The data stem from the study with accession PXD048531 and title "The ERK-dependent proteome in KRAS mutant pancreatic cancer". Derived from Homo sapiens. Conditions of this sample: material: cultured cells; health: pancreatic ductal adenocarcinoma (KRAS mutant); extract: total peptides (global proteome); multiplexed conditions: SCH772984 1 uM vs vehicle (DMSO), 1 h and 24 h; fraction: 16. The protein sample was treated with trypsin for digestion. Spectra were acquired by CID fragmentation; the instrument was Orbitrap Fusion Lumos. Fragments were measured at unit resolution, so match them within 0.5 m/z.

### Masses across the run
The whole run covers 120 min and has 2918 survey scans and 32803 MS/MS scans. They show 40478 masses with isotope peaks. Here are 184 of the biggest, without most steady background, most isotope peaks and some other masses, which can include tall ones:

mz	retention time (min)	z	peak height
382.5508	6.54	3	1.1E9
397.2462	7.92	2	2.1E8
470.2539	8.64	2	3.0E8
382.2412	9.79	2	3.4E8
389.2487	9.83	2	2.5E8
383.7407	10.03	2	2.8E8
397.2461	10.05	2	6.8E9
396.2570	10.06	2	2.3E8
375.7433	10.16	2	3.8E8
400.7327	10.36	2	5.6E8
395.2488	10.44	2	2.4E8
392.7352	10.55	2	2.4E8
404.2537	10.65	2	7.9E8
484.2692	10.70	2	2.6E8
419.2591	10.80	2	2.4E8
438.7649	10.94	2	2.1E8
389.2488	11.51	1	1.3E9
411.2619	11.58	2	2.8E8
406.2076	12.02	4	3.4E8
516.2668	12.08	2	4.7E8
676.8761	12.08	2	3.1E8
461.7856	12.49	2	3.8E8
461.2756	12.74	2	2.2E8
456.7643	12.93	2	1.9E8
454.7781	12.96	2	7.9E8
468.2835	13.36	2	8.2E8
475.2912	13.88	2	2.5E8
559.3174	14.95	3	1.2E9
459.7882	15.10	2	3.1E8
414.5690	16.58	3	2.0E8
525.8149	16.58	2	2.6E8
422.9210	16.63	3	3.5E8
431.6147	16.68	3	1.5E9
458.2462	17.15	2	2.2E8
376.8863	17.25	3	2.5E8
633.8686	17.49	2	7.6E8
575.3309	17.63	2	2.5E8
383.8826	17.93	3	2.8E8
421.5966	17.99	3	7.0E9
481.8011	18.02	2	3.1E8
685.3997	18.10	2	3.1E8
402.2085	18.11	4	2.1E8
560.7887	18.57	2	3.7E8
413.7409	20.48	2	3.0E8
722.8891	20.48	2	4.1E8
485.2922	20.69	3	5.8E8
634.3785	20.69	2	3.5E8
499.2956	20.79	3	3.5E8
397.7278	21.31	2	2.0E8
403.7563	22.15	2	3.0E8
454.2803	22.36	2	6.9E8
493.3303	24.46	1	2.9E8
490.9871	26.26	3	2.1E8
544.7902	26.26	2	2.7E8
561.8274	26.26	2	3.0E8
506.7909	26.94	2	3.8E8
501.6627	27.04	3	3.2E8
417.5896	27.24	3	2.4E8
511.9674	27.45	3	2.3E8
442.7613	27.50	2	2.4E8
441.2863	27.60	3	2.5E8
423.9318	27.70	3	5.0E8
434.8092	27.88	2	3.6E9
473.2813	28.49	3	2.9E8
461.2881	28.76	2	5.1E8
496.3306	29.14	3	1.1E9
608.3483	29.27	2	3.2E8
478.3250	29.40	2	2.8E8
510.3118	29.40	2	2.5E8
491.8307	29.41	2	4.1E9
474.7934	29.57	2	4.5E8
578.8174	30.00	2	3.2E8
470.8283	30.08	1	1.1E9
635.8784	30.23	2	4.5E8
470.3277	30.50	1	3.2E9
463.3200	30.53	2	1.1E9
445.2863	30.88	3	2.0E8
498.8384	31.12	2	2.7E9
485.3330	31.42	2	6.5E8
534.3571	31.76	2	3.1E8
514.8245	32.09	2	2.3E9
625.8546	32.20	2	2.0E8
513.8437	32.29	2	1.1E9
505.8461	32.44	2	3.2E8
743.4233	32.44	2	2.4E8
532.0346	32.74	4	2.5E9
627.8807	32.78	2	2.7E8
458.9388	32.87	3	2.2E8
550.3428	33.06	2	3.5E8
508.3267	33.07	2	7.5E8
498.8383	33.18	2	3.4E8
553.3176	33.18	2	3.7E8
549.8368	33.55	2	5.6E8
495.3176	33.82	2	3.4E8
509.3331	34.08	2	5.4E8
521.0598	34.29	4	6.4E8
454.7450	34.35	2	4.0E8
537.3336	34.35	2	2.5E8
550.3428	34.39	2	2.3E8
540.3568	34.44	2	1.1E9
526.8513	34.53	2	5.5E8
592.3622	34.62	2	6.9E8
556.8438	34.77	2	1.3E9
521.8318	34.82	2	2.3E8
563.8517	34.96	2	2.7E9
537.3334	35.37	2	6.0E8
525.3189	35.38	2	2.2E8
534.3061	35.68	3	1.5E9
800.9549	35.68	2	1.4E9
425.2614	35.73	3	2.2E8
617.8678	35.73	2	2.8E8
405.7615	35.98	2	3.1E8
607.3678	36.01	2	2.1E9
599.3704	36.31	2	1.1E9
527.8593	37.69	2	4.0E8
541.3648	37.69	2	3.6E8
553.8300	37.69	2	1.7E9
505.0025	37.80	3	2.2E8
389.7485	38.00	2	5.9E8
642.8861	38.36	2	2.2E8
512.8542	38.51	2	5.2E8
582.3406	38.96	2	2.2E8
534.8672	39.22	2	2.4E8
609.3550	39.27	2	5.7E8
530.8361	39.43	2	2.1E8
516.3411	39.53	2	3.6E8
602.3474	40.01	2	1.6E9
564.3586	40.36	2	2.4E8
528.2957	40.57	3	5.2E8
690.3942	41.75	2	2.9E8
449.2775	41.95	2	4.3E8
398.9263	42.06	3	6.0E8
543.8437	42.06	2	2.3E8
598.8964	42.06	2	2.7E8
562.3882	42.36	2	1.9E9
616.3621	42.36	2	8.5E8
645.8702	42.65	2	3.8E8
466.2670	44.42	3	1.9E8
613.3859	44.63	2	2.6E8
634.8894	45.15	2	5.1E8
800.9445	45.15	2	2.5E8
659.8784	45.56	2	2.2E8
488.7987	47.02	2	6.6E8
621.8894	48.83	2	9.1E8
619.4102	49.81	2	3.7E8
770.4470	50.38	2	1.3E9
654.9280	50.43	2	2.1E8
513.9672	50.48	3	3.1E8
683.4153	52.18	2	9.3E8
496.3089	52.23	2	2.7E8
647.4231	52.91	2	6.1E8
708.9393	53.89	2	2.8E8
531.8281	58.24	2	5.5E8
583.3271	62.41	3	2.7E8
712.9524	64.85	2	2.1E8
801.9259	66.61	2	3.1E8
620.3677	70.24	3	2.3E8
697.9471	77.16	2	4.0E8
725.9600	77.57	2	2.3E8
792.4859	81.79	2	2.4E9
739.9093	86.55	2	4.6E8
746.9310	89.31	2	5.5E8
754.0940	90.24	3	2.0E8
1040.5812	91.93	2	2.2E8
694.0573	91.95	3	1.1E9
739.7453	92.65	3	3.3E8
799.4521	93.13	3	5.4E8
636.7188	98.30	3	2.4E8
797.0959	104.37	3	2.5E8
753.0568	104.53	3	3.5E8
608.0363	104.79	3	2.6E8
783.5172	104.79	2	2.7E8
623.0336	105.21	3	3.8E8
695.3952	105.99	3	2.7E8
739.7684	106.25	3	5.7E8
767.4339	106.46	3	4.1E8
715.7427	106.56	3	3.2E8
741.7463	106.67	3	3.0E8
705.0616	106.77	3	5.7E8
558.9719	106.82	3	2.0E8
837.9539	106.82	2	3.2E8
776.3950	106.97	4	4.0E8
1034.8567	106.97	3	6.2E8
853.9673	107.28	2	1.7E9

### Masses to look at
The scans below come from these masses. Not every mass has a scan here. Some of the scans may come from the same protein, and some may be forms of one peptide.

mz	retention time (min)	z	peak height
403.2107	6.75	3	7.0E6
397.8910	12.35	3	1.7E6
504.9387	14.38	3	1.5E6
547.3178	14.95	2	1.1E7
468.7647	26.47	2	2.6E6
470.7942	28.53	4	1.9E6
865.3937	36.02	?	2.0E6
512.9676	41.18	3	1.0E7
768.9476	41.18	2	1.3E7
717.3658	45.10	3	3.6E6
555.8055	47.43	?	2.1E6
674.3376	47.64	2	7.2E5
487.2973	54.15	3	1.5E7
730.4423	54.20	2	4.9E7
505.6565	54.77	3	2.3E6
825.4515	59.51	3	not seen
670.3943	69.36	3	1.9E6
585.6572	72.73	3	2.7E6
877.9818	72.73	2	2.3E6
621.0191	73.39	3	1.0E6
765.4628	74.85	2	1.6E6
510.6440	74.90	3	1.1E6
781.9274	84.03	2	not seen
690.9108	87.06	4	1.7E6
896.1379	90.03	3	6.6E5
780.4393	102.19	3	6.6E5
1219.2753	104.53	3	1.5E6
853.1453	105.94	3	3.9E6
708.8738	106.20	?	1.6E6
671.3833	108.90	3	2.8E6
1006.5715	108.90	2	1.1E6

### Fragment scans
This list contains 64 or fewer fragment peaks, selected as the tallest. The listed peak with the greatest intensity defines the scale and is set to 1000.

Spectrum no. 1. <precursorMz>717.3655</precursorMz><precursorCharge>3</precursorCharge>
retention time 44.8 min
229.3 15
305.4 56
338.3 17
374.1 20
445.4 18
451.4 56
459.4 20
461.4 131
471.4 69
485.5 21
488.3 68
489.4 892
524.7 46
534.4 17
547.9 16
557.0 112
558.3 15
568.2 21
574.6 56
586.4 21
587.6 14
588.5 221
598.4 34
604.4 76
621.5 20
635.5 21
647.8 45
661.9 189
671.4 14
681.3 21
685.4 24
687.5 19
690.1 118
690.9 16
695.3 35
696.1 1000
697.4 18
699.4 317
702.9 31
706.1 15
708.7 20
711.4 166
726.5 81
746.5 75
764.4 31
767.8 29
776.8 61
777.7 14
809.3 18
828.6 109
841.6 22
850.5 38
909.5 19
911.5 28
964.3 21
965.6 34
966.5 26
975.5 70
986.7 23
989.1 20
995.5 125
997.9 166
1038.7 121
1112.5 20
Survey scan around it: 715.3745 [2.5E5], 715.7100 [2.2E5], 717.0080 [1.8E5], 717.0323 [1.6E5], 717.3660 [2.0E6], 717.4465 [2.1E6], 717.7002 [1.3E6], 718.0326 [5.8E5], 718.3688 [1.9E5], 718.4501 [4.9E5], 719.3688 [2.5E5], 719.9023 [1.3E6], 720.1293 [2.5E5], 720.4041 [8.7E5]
Interpreted peaks: {"451.4": "y(1)", "459.4": "b(2)-NH3", "488.3": "y(5)++", "557.0": "y(6)++", "586.4": "b(3)-H2O", "588.5": "b(8)++", "598.4": "y(2)", "604.4": "b(3)", "661.9": "b(9)++", "699.4": "y(3)", "702.9": "y(8)++", "711.4": "precursor-H2O+++", "726.5": "b(10)++", "746.5": "b(5)", "828.6": "y(4)", "850.5": "b(12)++", "909.5": "b(6)", "975.5": "y(5)", "1038.7": "b(7)"}
Putative peptide: [+304.2071]-GNQAAYEHFETM[+15.9949]K[+304.2071]
ID confidence: 0.99

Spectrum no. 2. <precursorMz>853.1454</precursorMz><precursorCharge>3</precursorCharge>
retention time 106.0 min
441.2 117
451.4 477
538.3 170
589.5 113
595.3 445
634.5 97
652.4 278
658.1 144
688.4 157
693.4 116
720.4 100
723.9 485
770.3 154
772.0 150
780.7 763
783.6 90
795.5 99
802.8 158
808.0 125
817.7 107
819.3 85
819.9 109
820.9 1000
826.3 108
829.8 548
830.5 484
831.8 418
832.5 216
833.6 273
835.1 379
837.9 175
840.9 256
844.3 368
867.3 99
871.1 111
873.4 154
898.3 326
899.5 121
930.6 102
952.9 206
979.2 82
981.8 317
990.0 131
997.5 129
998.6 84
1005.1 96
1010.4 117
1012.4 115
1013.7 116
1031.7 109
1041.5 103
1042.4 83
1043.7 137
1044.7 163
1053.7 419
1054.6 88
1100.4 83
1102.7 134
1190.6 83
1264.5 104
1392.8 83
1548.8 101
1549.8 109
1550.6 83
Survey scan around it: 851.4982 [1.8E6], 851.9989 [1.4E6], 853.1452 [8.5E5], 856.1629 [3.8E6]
Interpreted peaks: {"451.4": "y(1)", "538.3": "y(2)", "595.3": "y(3)", "652.4": "y(4)", "723.9": "b(12)++", "780.7": "b(13)++", "819.9": "y(14)++", "820.9": "b(14)-H2O++", "829.8": "b(14)++", "898.3": "y(6)", "952.9": "b(16)++", "981.8": "b(17)++", "997.5": "y(7)", "998.6": "y(7) isotope", "1013.7": "b(7)-H2O", "1031.7": "b(7)", "1044.7": "b(19)-H2O++", "1053.7": "b(19)++", "1102.7": "b(8)"}
Putative peptide: [+304.2071]-IVNVTSLATEGGLVDMGGSK[+304.2071] at M+1
ID confidence: 0.99

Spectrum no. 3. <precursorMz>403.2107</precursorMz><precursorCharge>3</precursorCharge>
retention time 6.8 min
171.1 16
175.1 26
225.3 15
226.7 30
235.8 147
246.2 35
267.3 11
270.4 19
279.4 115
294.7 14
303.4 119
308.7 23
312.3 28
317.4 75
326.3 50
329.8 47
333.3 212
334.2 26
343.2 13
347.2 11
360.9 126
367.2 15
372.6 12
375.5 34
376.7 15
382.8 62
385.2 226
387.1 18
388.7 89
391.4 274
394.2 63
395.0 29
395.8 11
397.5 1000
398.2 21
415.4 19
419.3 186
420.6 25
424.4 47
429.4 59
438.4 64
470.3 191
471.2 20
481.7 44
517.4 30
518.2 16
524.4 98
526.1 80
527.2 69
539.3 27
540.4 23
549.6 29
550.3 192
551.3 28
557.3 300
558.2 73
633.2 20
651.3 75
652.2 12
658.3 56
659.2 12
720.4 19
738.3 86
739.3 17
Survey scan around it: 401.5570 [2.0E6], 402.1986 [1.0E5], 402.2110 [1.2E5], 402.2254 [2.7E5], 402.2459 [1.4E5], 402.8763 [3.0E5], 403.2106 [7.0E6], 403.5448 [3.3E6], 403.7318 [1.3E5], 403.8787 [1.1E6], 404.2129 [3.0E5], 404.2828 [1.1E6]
Interpreted peaks: {"175.1": "y(1)", "235.8": "y(4)++", "246.2": "y(2)", "279.4": "y(5)++", "329.8": "y(6)++", "333.3": "y(3)", "360.9": "b(4)-H2O++", "391.4": "a(1)", "397.5": "precursor-H2O+++", "419.3": "b(1)", "438.4": "b(5)++", "470.3": "y(4)", "471.2": "y(4) isotope", "517.4": "b(7)++", "550.3": "b(2)", "551.3": "b(2) isotope", "557.3": "y(5)", "558.2": "y(5) isotope", "651.3": "b(3)", "652.2": "b(3) isotope", "658.3": "y(6)", "659.2": "y(6) isotope", "738.3": "b(4)", "739.3": "b(4) isotope"}
Putative peptide: [+304.2071]-NMTSHSAR
ID confidence: 0.99

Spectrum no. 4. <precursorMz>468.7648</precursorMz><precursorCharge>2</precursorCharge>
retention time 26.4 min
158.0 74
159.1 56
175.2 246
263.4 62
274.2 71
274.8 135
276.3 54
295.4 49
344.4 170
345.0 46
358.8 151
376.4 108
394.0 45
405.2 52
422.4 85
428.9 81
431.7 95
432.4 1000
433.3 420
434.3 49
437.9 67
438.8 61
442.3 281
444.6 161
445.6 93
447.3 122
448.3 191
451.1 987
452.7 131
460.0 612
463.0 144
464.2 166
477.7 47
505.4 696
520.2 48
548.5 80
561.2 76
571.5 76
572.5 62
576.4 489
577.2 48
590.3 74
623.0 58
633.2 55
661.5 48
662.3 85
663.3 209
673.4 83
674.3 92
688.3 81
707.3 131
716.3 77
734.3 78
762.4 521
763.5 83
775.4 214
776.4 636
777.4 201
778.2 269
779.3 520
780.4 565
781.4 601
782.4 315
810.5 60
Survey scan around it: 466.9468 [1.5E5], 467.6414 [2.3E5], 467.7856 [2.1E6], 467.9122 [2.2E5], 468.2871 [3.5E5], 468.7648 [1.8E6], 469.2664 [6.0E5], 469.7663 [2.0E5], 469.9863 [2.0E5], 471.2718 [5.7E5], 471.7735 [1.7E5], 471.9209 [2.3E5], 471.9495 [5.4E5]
Interpreted peaks: none made
Putative peptide: unidentified

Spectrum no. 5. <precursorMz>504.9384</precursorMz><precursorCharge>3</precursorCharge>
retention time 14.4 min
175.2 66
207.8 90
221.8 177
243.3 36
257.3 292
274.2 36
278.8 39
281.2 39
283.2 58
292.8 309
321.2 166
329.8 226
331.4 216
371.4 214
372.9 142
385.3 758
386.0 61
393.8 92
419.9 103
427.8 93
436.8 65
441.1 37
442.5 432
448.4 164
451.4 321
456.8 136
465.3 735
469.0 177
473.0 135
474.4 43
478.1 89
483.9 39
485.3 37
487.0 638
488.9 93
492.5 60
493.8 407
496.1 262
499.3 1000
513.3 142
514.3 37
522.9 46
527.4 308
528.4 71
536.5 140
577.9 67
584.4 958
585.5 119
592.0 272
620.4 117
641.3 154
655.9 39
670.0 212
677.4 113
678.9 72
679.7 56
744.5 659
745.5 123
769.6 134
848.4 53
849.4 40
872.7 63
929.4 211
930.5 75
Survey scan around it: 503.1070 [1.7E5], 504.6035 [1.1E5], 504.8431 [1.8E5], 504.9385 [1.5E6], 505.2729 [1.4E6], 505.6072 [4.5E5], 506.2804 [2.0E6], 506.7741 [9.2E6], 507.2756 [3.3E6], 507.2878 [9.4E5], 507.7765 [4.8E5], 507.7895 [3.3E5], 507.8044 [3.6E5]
Interpreted peaks: {"175.2": "y(1)", "221.8": "b(1)++", "257.3": "b(2)++ or y(2)-NH3", "274.2": "y(2)", "292.8": "y(6)++ or b(3)++", "321.2": "b(4)++", "331.4": "y(3)", "372.9": "y(7)++", "385.3": "b(5)++", "436.8": "y(8)++", "442.5": "b(1)", "465.3": "y(9)++ or b(6)++", "493.8": "b(7)++", "499.3": "precursor-H2O+++", "513.3": "b(2)", "514.3": "b(2) isotope", "527.4": "y(5)", "528.4": "y(5) isotope", "536.5": "y(11)++", "584.4": "y(6) or b(3)", "592.0": "b(9)++", "620.4": "b(10)++", "641.3": "b(4)", "670.0": "b(11)++", "744.5": "y(7)", "745.5": "y(7) isotope", "769.6": "b(5)", "872.7": "y(8)", "929.4": "y(9) or b(6)"}
Putative peptide: [+304.2071]-HAAGQC[+57.0215]GPVGVR
ID confidence: 0.99

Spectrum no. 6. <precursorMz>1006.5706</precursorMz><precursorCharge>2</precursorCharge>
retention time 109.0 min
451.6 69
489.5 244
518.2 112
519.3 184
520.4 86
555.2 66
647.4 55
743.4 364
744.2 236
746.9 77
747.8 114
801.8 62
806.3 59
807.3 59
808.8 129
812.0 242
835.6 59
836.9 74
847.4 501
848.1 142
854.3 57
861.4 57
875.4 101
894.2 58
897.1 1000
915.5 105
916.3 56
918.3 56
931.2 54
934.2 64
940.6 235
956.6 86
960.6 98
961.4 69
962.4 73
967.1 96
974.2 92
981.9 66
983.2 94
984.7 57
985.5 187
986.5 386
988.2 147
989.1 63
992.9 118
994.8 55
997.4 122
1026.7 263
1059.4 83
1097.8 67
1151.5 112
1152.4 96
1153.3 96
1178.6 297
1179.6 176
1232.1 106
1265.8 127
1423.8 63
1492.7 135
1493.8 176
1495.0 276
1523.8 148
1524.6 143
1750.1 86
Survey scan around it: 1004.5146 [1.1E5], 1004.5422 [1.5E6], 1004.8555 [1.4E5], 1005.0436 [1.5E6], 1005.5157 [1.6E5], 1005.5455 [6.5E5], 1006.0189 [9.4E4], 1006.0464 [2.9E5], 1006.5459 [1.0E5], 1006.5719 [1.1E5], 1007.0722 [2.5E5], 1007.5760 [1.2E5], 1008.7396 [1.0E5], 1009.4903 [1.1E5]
Interpreted peaks: {"489.5": "b(2)", "915.5": "b(6)", "986.5": "b(7)", "997.4": "precursor-H2O++", "1026.7": "y(11)", "1097.8": "y(12)", "1423.8": "b(12)", "1523.8": "y(16)", "1524.6": "y(16) isotope"}
Putative peptide: [+304.2071]-AIPDLTAPVAAVQAAVSN
ID confidence: 0.55
Not ruled out: [+304.2071]-AIPDLTAPVAAVAQAVSN - 0.05

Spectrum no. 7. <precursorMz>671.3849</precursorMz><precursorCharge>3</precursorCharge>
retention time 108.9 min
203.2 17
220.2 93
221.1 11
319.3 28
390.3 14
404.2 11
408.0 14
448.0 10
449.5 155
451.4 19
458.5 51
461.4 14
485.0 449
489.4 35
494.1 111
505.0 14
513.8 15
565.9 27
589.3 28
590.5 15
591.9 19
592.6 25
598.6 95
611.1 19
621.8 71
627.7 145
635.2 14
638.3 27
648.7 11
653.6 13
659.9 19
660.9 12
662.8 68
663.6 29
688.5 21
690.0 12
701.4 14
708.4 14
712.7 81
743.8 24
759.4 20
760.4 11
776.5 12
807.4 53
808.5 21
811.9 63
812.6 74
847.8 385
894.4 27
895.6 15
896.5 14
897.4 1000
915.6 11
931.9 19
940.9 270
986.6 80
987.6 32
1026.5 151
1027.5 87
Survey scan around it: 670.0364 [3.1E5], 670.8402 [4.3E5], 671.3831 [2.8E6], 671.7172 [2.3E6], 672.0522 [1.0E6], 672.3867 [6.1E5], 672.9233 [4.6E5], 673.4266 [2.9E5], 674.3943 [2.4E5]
Interpreted peaks: {"220.2": "y(2)", "319.3": "y(3)", "489.4": "b(2)", "494.1": "b(7)++", "589.3": "y(6)", "627.7": "b(10)++", "662.8": "b(11)++", "688.5": "y(7)", "712.7": "b(12)++", "811.9": "b(14)++", "847.8": "b(15)++", "897.4": "b(16)++", "940.9": "b(17)++", "986.6": "b(7)", "987.6": "b(7) isotope", "1026.5": "y(11)", "1027.5": "y(11) isotope"}
Putative peptide: [+304.2071]-AIPDLTAPVAAVQAAVSN
ID confidence: 0.99

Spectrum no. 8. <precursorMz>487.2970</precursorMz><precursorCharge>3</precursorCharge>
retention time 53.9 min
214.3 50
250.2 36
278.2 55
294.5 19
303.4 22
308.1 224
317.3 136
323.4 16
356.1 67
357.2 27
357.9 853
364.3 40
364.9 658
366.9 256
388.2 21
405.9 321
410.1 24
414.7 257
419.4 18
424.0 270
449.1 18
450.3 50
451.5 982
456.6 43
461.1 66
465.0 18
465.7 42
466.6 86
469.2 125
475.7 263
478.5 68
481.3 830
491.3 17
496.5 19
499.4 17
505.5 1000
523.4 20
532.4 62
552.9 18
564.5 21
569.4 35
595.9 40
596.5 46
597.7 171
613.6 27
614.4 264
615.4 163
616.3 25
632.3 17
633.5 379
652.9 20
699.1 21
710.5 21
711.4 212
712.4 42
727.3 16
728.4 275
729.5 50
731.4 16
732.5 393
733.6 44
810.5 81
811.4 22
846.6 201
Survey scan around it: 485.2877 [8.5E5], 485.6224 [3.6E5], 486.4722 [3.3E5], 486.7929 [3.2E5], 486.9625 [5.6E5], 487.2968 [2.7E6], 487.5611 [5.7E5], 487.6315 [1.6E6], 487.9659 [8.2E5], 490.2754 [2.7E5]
Interpreted peaks: {"317.3": "b(3)++", "357.9": "b(4)-H2O++", "364.9": "y(3)++", "366.9": "b(4)++", "414.7": "y(4)++", "424.0": "b(5)++", "451.5": "y(1)", "481.3": "precursor-H2O+++", "505.5": "b(6)++", "532.4": "b(2)", "596.5": "y(2)-H2O", "614.4": "y(2)", "633.5": "b(3)", "710.5": "y(3)-H2O", "711.4": "y(3)-NH3", "712.4": "y(3)-NH3 isotope", "728.4": "y(3)", "729.5": "y(3) isotope", "732.5": "b(4)", "733.6": "b(4) isotope", "810.5": "y(4)-NH3", "811.4": "y(4)-NH3 isotope", "846.6": "b(5)"}
Putative peptide: [+304.2071]-NLTVNYK[+304.2071]
ID confidence: 0.99

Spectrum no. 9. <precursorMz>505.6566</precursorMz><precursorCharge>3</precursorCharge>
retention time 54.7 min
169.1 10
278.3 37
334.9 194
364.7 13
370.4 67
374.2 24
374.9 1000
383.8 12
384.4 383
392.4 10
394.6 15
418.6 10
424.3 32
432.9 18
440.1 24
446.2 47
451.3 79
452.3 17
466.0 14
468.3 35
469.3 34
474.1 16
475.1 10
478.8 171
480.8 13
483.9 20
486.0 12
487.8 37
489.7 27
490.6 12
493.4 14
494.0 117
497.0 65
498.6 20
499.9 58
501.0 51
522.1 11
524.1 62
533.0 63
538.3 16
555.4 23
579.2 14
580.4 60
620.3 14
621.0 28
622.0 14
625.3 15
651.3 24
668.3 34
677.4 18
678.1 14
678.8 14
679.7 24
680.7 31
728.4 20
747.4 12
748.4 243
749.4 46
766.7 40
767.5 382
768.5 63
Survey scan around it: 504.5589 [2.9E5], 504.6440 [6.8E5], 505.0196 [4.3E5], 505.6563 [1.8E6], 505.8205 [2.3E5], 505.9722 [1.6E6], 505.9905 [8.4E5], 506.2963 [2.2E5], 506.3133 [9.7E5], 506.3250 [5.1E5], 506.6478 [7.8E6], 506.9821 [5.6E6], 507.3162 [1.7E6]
Interpreted peaks: {"334.9": "b(3)++", "374.9": "y(4)++", "384.4": "b(4)++", "451.3": "y(1)", "452.3": "y(1) isotope", "468.3": "b(6)++", "533.0": "b(7)++", "555.4": "b(2)", "580.4": "y(2)", "651.3": "y(3)", "748.4": "y(4)", "749.4": "y(4) isotope", "767.5": "b(4)", "768.5": "b(4) isotope"}
Putative peptide: [+304.2071]-LHLVPAEK[+304.2071]
ID confidence: 0.99

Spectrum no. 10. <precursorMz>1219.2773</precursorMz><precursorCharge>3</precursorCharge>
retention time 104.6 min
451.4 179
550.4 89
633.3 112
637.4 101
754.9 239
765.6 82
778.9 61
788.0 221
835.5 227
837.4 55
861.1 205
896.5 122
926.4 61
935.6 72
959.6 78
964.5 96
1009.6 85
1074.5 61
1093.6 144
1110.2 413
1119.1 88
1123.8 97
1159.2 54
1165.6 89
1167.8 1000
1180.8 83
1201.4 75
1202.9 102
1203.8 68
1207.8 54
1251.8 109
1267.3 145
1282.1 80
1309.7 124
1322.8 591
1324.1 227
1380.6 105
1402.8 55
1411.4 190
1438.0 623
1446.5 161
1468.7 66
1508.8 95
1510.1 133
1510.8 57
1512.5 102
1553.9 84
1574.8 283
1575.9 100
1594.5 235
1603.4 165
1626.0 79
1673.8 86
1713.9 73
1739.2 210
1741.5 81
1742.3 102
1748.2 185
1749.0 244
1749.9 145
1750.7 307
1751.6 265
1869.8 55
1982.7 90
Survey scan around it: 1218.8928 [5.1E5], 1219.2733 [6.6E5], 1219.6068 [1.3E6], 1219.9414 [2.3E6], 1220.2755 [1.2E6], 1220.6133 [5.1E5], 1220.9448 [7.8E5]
Interpreted peaks: {"451.4": "y(1)", "550.4": "y(2)", "633.3": "b(3)", "637.4": "y(3)", "765.6": "y(4)", "788.0": "y(11)++", "835.5": "b(5)", "837.4": "y(12)++", "861.1": "b(13)-H2O++", "896.5": "y(5)", "926.4": "b(14)-H2O++", "959.6": "y(14)++", "964.5": "b(6)", "1009.6": "y(6)", "1074.5": "y(16)++", "1093.6": "b(7)", "1110.2": "y(17)++ or b(17)++", "1123.8": "y(7)", "1167.8": "b(18)++", "1180.8": "b(8)", "1251.8": "y(8)", "1267.3": "b(20)++", "1282.1": "y(20)++", "1309.7": "b(9)", "1322.8": "y(9)", "1324.1": "b(21)++", "1380.6": "b(22)++", "1411.4": "y(22)++", "1438.0": "y(10)", "1446.5": "b(23)++", "1468.7": "y(23)++", "1508.8": "b(11)", "1510.1": "b(24)++", "1512.5": "y(24)++", "1553.9": "b(25)++", "1574.8": "y(11)", "1575.9": "y(11) isotope", "1594.5": "b(26)-H2O++", "1603.4": "b(26)++", "1626.0": "y(26)++", "1673.8": "y(12)", "1869.8": "b(14)"}
Putative peptide: [+304.2071]-TNISDEESEQATEMLVHN[+0.9840]AQNLMQSVK[+304.2071]
ID confidence: 0.99

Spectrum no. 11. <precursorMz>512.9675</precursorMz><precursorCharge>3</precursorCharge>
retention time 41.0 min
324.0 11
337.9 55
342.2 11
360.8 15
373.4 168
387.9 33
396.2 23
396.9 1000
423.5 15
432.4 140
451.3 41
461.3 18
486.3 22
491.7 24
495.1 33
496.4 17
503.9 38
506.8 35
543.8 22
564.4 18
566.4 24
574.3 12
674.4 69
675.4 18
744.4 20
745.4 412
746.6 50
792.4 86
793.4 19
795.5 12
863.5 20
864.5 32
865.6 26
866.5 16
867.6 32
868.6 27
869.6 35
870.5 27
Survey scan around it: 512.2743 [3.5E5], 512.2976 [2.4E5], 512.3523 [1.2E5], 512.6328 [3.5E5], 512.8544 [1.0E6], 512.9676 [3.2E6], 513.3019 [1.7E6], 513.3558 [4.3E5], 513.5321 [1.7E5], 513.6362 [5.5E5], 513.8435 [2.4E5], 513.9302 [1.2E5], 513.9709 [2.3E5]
Interpreted peaks: {"337.9": "b(4)++", "373.4": "b(5)++", "396.9": "y(4)++", "432.4": "y(5)++", "451.3": "y(1)", "543.8": "b(8)++", "566.4": "y(2)", "674.4": "b(4)", "675.4": "b(4) isotope", "745.4": "b(5)", "746.6": "b(5) isotope", "792.4": "y(4)", "793.4": "y(4) isotope"}
Putative peptide: [+304.2071]-AQGIAPEDK[+304.2071]
ID confidence: 0.99

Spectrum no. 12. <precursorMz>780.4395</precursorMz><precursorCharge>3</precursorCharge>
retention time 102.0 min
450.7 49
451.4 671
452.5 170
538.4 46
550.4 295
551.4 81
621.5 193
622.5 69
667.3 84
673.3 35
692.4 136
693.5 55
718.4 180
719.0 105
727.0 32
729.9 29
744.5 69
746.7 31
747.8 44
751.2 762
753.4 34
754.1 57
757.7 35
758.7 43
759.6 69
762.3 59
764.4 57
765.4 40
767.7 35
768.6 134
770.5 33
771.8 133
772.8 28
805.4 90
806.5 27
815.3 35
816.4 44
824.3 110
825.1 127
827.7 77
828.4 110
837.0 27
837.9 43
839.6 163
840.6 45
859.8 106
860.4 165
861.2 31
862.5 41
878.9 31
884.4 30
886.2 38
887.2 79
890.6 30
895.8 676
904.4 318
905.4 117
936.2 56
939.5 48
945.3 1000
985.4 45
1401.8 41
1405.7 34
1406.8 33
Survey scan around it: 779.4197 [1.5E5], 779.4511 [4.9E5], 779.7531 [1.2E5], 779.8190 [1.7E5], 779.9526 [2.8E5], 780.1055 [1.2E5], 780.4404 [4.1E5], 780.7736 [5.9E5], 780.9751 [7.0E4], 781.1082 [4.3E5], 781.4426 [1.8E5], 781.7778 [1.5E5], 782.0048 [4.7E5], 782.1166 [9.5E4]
Interpreted peaks: {"451.4": "y(1)", "452.5": "y(1) isotope", "550.4": "y(2)", "551.4": "y(2) isotope", "621.5": "y(3)", "622.5": "y(3) isotope", "692.4": "b(3) or y(4)", "718.4": "y(11)++", "751.2": "b(11)++", "805.4": "b(4)", "806.5": "b(4) isotope", "824.3": "b(12)++ or y(13)++", "839.6": "y(5)", "840.6": "y(5) isotope", "860.4": "b(13)++", "895.8": "b(14)++", "904.4": "b(5)", "905.4": "b(5) isotope", "945.3": "b(15)++", "1401.8": "b(10)"}
Putative peptide: [+304.2071]-NC[+57.0215]IIVPNGDNVFAAVK[+304.2071]
ID confidence: 0.99

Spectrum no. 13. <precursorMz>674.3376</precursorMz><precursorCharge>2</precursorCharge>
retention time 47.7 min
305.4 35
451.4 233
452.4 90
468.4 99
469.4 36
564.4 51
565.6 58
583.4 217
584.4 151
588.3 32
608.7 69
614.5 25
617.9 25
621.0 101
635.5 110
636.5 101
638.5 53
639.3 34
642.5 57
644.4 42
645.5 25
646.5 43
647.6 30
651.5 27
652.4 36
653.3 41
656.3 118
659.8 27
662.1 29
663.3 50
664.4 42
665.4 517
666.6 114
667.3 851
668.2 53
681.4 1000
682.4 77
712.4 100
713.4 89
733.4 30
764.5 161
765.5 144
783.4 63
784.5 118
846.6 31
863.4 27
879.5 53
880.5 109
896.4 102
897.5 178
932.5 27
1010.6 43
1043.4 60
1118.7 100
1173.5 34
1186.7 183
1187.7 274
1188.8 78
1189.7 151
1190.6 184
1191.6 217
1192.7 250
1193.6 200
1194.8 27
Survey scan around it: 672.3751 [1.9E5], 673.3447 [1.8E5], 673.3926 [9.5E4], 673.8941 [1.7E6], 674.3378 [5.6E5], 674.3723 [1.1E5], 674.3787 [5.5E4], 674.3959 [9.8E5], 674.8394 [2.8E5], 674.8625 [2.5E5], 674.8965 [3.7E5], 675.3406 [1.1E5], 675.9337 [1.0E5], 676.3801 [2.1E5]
Interpreted peaks: {"468.4": "y(3)-NH3", "469.4": "y(3)-NH3 isotope", "665.4": "precursor-H2O++", "667.3": "b(3)", "668.2": "b(3) isotope", "681.4": "y(5)", "682.4": "y(5) isotope", "764.5": "b(4)", "863.4": "b(5)", "1010.6": "b(6)", "1173.5": "b(7)"}
Putative peptide: [+304.2071]-SC[+57.0215]DPVFYR
ID confidence: 0.65

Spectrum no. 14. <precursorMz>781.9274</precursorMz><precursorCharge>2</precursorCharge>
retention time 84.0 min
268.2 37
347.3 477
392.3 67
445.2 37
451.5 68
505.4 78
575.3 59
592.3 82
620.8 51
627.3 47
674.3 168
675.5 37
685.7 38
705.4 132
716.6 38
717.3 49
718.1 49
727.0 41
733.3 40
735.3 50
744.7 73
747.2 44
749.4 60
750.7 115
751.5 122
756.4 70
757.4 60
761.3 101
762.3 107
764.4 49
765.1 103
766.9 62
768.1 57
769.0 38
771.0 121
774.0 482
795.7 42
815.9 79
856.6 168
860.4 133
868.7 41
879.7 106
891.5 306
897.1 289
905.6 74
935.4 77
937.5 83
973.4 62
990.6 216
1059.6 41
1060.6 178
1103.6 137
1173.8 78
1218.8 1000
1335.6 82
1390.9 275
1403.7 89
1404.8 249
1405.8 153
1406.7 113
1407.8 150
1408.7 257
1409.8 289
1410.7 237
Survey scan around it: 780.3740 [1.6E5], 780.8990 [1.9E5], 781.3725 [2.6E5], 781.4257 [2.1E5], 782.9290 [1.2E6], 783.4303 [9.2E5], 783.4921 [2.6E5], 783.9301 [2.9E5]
Interpreted peaks: none made
Putative peptide: unassigned

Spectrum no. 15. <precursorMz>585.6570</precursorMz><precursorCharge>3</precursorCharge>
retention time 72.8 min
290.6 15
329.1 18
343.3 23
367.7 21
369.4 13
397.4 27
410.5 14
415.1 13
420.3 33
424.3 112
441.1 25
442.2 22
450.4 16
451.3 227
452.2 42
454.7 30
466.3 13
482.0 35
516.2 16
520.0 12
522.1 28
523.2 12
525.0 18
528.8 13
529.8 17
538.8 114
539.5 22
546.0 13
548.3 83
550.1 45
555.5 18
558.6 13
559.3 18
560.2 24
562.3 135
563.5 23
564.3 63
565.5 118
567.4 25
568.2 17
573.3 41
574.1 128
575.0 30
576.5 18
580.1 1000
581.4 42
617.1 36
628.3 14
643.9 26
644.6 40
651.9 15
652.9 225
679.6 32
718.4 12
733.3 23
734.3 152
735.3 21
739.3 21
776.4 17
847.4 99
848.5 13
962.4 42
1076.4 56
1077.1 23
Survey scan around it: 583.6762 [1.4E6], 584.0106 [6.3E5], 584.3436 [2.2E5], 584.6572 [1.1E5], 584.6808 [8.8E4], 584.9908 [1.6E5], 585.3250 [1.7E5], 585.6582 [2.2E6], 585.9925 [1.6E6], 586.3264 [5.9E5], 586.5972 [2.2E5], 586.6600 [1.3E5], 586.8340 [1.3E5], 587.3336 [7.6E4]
Interpreted peaks: {"397.4": "y(4)++", "420.3": "b(1)", "424.3": "b(4)++", "451.3": "y(1)", "452.2": "y(1) isotope", "454.7": "y(5)++", "538.8": "b(6)++", "548.3": "b(2)", "562.3": "y(2)-H2O", "563.5": "y(2)-H2O isotope", "643.9": "b(8)-H2O++", "652.9": "b(8)++", "679.6": "y(3)", "734.3": "b(3)", "735.3": "b(3) isotope", "847.4": "b(4)", "848.5": "b(4) isotope", "962.4": "b(5)", "1076.4": "b(6)"}
Putative peptide: [+304.2071]-N[+0.9840]QWIDNVEK[+304.2071]
ID confidence: 0.95

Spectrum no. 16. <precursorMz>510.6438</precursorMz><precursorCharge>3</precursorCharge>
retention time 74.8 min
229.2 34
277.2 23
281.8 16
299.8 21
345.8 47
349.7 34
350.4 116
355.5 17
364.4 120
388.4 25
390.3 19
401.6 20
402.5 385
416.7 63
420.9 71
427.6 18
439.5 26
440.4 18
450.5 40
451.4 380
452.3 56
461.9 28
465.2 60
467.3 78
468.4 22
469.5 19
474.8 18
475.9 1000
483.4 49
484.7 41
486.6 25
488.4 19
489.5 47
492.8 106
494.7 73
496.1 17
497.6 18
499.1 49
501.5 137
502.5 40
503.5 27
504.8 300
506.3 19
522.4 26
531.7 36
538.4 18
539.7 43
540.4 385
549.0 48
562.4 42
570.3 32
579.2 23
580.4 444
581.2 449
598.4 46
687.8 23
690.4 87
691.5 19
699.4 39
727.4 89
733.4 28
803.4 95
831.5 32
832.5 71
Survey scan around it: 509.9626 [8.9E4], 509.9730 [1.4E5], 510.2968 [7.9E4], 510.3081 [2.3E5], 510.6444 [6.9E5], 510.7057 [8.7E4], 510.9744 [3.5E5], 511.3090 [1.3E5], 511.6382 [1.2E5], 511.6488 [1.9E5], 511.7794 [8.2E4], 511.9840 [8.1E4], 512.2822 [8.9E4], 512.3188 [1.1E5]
Interpreted peaks: {"364.4": "y(3)++ or a(1)", "402.5": "b(5)++", "420.9": "y(4)++", "451.4": "y(1)", "452.3": "y(1) isotope", "475.9": "b(6)++", "504.8": "precursor-H2O+++", "540.4": "b(7)++", "580.4": "y(2)", "690.4": "b(4)", "691.5": "b(4) isotope", "727.4": "y(3)", "803.4": "b(5)"}
Putative peptide: [+304.2071]-SAVQLFEK[+304.2071]
ID confidence: 0.99

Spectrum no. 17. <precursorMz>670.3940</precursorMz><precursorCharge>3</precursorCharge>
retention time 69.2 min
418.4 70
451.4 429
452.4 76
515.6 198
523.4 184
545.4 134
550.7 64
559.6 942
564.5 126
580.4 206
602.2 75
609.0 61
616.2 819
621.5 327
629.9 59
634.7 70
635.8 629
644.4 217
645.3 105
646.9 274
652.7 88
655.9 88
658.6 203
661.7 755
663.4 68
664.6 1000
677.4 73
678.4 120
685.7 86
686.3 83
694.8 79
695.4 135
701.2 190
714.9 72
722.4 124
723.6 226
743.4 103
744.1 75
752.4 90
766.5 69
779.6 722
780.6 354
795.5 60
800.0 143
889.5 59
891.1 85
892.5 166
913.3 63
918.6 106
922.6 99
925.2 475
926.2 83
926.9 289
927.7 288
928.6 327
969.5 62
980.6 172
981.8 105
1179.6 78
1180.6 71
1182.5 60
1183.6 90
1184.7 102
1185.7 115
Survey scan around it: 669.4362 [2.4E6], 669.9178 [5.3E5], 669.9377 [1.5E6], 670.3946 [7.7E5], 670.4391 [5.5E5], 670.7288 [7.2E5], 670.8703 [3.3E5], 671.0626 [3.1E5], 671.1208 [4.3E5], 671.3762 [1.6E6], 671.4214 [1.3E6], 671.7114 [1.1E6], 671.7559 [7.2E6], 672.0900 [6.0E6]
Interpreted peaks: {"451.4": "y(1)", "452.4": "y(1) isotope", "515.6": "y(7)++", "545.4": "y(12)+++", "559.6": "b(7)++", "564.5": "y(2)", "616.2": "b(8)++", "621.5": "y(3)", "629.9": "y(9)++", "644.4": "b(9)++", "664.6": "precursor-H2O+++", "694.8": "b(10)++", "722.4": "y(4)", "723.6": "b(11)++", "752.4": "b(4)", "779.6": "y(5)", "780.6": "y(5) isotope", "892.5": "y(6)", "980.6": "b(6)"}
Putative peptide: [+304.2071]-ATFQVEHLGTGLK[+304.2071]
ID confidence: 0.99

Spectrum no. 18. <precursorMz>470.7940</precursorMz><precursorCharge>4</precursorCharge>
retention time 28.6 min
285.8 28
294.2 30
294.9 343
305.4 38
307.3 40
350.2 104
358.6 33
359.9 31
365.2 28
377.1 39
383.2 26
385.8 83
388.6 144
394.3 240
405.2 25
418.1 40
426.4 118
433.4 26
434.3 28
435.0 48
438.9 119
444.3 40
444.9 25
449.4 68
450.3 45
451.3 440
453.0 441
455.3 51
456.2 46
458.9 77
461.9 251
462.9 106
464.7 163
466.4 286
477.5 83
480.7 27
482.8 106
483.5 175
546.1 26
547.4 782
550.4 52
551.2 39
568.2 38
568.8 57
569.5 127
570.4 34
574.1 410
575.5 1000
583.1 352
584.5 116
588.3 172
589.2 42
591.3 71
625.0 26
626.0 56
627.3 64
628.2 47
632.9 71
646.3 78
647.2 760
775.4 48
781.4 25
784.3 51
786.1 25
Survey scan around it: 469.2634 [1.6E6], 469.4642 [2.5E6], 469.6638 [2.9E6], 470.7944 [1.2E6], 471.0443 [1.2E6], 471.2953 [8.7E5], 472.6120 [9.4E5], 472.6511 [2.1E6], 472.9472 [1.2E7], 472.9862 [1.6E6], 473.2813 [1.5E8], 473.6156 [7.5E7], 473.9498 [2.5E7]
Interpreted peaks: {"294.9": "y(2)++", "394.3": "y(4)++", "426.4": "b(2)++", "451.3": "y(1)", "466.4": "precursor-H2O++++", "477.5": "b(7)+++", "482.8": "b(3)++", "547.4": "b(4)++", "574.1": "b(5)-H2O++", "583.1": "b(5)++", "588.3": "y(2)", "589.2": "y(2) isotope", "647.2": "b(6)++"}
Putative peptide: [+304.2071]-K[+304.2071]NLEAQHK[+304.2071]
ID confidence: 0.99

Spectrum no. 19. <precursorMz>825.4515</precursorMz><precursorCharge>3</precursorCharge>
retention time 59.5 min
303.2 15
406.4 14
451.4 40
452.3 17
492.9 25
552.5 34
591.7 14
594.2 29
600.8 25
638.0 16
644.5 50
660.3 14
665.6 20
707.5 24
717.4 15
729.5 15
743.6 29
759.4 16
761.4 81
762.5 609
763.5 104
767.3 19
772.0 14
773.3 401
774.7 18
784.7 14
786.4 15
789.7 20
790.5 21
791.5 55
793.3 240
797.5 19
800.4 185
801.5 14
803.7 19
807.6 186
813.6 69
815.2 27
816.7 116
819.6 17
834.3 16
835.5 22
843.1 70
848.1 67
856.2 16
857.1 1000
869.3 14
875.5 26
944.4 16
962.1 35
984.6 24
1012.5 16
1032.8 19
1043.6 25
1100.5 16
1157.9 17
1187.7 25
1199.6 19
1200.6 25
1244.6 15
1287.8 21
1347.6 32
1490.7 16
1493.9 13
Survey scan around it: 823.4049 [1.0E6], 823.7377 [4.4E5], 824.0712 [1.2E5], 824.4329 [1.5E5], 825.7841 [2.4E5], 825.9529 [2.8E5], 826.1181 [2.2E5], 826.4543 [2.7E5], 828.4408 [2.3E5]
Interpreted peaks: {"451.4": "y(1)", "492.9": "b(6)++", "552.5": "y(2)", "594.2": "y(8)++", "600.8": "b(8)++", "644.5": "b(9)++", "743.6": "b(11)++", "762.5": "y(4)", "763.5": "y(4) isotope", "791.5": "b(12)-H2O++", "800.4": "b(12)++", "848.1": "b(13)-H2O++", "857.1": "b(13)++", "875.5": "y(5)", "962.1": "b(15)++", "984.6": "b(6)", "1043.6": "a(7)", "1187.7": "y(8)", "1200.6": "b(8)", "1287.8": "b(9)"}
Putative peptide: [+304.2071]-QEGHLDSESPTNIPLTK[+304.2071]
ID confidence: 0.99

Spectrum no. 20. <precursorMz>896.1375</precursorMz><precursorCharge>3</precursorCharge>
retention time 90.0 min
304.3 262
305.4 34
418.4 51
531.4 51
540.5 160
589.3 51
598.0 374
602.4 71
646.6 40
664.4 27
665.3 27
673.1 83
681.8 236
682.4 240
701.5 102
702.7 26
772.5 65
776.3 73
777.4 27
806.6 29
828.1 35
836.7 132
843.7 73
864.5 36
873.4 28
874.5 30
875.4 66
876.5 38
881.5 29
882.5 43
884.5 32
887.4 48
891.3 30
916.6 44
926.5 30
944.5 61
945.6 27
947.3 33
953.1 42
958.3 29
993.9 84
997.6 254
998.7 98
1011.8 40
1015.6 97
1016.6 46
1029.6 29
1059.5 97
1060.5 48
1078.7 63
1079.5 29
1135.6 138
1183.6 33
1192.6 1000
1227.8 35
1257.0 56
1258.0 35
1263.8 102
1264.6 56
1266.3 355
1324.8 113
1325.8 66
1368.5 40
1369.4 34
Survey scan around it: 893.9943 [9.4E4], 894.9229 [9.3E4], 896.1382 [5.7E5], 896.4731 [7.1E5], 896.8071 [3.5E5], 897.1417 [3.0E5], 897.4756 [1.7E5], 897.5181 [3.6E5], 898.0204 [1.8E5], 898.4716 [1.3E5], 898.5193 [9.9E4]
Interpreted peaks: {"304.3": "y(2)", "418.4": "b(1)", "531.4": "b(2)", "540.5": "y(8)++", "598.0": "y(9)++", "602.4": "b(3)", "665.3": "y(5)", "673.1": "y(11)-H2O++", "681.8": "y(11)++", "701.5": "b(4)", "702.7": "b(4) isotope", "772.5": "b(5)", "836.7": "y(14)++", "843.7": "b(6)", "882.5": "b(15)++", "916.6": "a(7)", "993.9": "y(18)++", "997.6": "b(8)-H2O", "998.7": "b(8)-H2O isotope", "1011.8": "b(17)++", "1015.6": "b(8)", "1016.6": "b(8) isotope", "1078.7": "y(20)++", "1079.5": "y(8)", "1135.6": "y(21)++", "1192.6": "b(20)++", "1324.8": "b(11)", "1325.8": "b(11) isotope"}
Putative peptide: [+304.2071]-LLAVAATAPPDAPN[+0.9840]REEVFDER
ID confidence: 0.98

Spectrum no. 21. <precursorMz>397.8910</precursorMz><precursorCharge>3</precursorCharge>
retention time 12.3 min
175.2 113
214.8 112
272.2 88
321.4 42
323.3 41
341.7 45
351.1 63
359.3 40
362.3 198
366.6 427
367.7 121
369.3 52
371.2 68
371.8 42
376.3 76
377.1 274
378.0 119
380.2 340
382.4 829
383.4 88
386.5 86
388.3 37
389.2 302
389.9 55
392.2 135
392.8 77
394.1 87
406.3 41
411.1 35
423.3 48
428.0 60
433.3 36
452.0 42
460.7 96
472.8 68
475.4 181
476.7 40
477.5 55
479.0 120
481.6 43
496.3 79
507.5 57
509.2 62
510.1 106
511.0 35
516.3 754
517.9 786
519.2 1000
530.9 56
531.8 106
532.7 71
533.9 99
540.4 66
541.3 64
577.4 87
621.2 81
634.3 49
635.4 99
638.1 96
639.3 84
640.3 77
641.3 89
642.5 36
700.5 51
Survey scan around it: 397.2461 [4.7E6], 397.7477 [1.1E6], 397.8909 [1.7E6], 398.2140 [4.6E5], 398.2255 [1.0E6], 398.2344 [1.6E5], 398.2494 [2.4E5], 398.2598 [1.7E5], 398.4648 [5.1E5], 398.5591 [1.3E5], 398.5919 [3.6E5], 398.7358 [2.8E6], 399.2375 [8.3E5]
Interpreted peaks: {"175.2": "y(1)", "214.8": "y(3)++", "272.2": "y(2)", "359.3": "y(5)++", "362.3": "b(1)", "392.2": "precursor-H2O+++", "460.7": "b(5)++", "475.4": "b(2)", "635.4": "b(3)"}
Putative peptide: [+304.2071]-GIC[+57.0215]ERPR
ID confidence: 0.90

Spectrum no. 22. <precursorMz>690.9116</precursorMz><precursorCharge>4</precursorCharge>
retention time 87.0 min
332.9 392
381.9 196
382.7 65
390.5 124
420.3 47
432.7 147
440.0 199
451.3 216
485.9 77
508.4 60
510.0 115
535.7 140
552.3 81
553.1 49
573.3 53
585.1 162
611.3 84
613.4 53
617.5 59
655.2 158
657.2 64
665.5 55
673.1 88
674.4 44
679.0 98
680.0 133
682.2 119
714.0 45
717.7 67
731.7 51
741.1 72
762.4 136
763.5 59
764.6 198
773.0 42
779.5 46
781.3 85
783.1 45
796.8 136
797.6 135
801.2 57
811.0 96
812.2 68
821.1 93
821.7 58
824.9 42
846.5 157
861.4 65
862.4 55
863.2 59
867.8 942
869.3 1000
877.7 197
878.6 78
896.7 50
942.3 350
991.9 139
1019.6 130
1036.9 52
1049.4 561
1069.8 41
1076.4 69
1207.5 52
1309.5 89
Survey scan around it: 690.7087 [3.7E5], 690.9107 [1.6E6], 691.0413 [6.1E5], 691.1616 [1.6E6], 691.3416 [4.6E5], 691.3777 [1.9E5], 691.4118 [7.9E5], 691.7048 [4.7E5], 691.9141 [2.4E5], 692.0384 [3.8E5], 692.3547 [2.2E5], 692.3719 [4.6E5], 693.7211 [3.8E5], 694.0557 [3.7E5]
Interpreted peaks: {"332.9": "y(3)++", "390.5": "y(4)++", "420.3": "b(1)", "440.0": "y(5)++", "485.9": "b(6)++", "535.7": "b(7)++", "585.1": "b(8)++", "613.4": "b(9)++", "617.5": "y(8)++", "657.2": "b(10)++", "714.0": "b(11)++", "762.4": "y(4)-NH3", "763.5": "y(4)-NH3 isotope", "764.6": "b(12)++", "779.5": "y(4)", "781.3": "y(19)+++", "796.8": "y(12)++", "821.1": "b(13)++", "846.5": "y(13)++", "861.4": "y(5)-NH3", "877.7": "b(14)++", "942.3": "b(15)++", "991.9": "b(16)++", "1036.9": "y(17)++", "1049.4": "b(17)++", "1069.8": "b(7)"}
Putative peptide: [+304.2071]-DRLPLAVVGSNTIIEVN[+0.9840]GK[+304.2071]R
ID confidence: 0.90

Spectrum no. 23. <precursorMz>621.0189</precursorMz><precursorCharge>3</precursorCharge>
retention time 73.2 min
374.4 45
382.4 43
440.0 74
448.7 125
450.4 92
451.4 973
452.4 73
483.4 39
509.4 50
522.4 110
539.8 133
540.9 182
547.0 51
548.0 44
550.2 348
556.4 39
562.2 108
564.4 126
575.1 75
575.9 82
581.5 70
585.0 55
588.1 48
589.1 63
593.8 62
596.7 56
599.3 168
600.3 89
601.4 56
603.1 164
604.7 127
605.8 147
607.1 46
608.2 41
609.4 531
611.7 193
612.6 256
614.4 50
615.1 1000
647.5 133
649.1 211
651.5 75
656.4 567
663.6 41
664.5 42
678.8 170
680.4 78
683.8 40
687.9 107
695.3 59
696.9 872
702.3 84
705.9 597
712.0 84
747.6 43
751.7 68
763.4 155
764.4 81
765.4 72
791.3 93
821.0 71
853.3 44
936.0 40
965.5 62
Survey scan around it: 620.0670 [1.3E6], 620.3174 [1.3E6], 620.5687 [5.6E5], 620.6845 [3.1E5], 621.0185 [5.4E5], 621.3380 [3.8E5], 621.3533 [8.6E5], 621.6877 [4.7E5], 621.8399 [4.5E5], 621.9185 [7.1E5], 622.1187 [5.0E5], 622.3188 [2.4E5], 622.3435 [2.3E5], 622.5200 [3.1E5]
Interpreted peaks: {"448.7": "y(5)++", "451.4": "y(1)", "452.4": "y(1) isotope", "539.8": "b(7)-H2O++", "550.2": "y(2) or y(7)++", "599.3": "y(8)++", "605.8": "b(8)++", "615.1": "precursor-H2O+++", "651.5": "y(3)", "664.5": "b(3)", "696.9": "b(10)-H2O++", "705.9": "b(10)++", "763.4": "b(4)", "764.4": "b(4) isotope", "965.5": "b(6)"}
Putative peptide: [+304.2071]-VM[+15.9949]LVN[+0.9840]SMNTVK[+304.2071]
ID confidence: 0.98

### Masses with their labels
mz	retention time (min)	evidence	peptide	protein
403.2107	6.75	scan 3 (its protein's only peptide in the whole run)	[+304.2071]-NMTSHSAR	CDC20 (rests on one peptide)
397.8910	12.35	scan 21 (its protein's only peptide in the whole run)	[+304.2071]-GIC[+57.0215]ERPR	ARHGAP21 (rests on one peptide)
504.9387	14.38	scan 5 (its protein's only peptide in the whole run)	[+304.2071]-HAAGQC[+57.0215]GPVGVR	RXRB (rests on one peptide)
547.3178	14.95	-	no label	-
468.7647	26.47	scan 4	no label	-
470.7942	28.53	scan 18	[+304.2071]-K[+304.2071]NLEAQHK[+304.2071]	SEPTIN7
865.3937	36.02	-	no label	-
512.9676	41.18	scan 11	[+304.2071]-AQGIAPEDK[+304.2071]	PPID
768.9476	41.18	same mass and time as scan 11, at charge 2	[+304.2071]-AQGIAPEDK[+304.2071]	PPID
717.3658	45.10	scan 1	[+304.2071]-GNQAAYEHFETM[+15.9949]K[+304.2071]	VCL
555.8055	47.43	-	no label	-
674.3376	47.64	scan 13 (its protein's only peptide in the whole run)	[+304.2071]-SC[+57.0215]DPVFYR (uncertain)	PCDHGC3, if the peptide is right (rests on one peptide)
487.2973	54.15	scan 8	[+304.2071]-NLTVNYK[+304.2071]	SQOR
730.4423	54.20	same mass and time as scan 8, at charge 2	[+304.2071]-NLTVNYK[+304.2071]	SQOR
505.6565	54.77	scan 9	[+304.2071]-LHLVPAEK[+304.2071]	MGA
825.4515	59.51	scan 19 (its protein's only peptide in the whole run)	[+304.2071]-QEGHLDSESPTNIPLTK[+304.2071]	PLEKHG2 (rests on one peptide)
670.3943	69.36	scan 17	[+304.2071]-ATFQVEHLGTGLK[+304.2071]	MGA
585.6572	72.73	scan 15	[+304.2071]-N[+0.9840]QWIDNVEK[+304.2071]	VCL
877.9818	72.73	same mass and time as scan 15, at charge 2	[+304.2071]-N[+0.9840]QWIDNVEK[+304.2071]	VCL
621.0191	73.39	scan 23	[+304.2071]-VM[+15.9949]LVN[+0.9840]SMNTVK[+304.2071]	VCL
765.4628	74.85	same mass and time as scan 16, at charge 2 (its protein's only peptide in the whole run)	[+304.2071]-SAVQLFEK[+304.2071]	CEPT1 (rests on one peptide)
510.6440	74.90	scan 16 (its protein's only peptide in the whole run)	[+304.2071]-SAVQLFEK[+304.2071]	CEPT1 (rests on one peptide)
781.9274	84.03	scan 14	no label	-
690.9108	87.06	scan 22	[+304.2071]-DRLPLAVVGSNTIIEVN[+0.9840]GK[+304.2071]R	SEPTIN7
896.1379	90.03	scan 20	[+304.2071]-LLAVAATAPPDAPN[+0.9840]REEVFDER	VCL
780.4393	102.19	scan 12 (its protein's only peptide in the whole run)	[+304.2071]-NC[+57.0215]IIVPNGDNVFAAVK[+304.2071]	Putative histone PARylation factor 1-like (A8MVJ9) (or a close relative) (rests on one peptide)
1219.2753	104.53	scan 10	[+304.2071]-TNISDEESEQATEMLVHN[+0.9840]AQNLMQSVK[+304.2071]	VCL
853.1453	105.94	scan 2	[+304.2071]-IVNVTSLATEGGLVDMGGSK[+304.2071] at M+1	MGA
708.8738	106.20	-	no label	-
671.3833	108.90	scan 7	[+304.2071]-AIPDLTAPVAAVQAAVSN	VCL
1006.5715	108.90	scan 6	[+304.2071]-AIPDLTAPVAAVQAAVSN (uncertain)	VCL, if the peptide is right

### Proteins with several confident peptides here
- Scans 1, 7, 10, 15, 20 and 23: 6 peptides of Vinculin (VCL, P18206). These scans cover residues 36-53, 189-199, 608-629, 687-708 and 1077-1103 of its 1134 residues. Scan 6 may belong here too.
- Scans 2, 9 and 17: 3 peptides of MAX gene-associated protein (MGA, Q8IWI9). These scans cover residues 204-211, 2651-2670 and 2873-2885 of its 3065 residues.
- Scans 18 and 22: 2 peptides of Septin-7 (SEPTIN7, Q16181). These scans cover residues 242-261 and 388-395 of its 437 residues.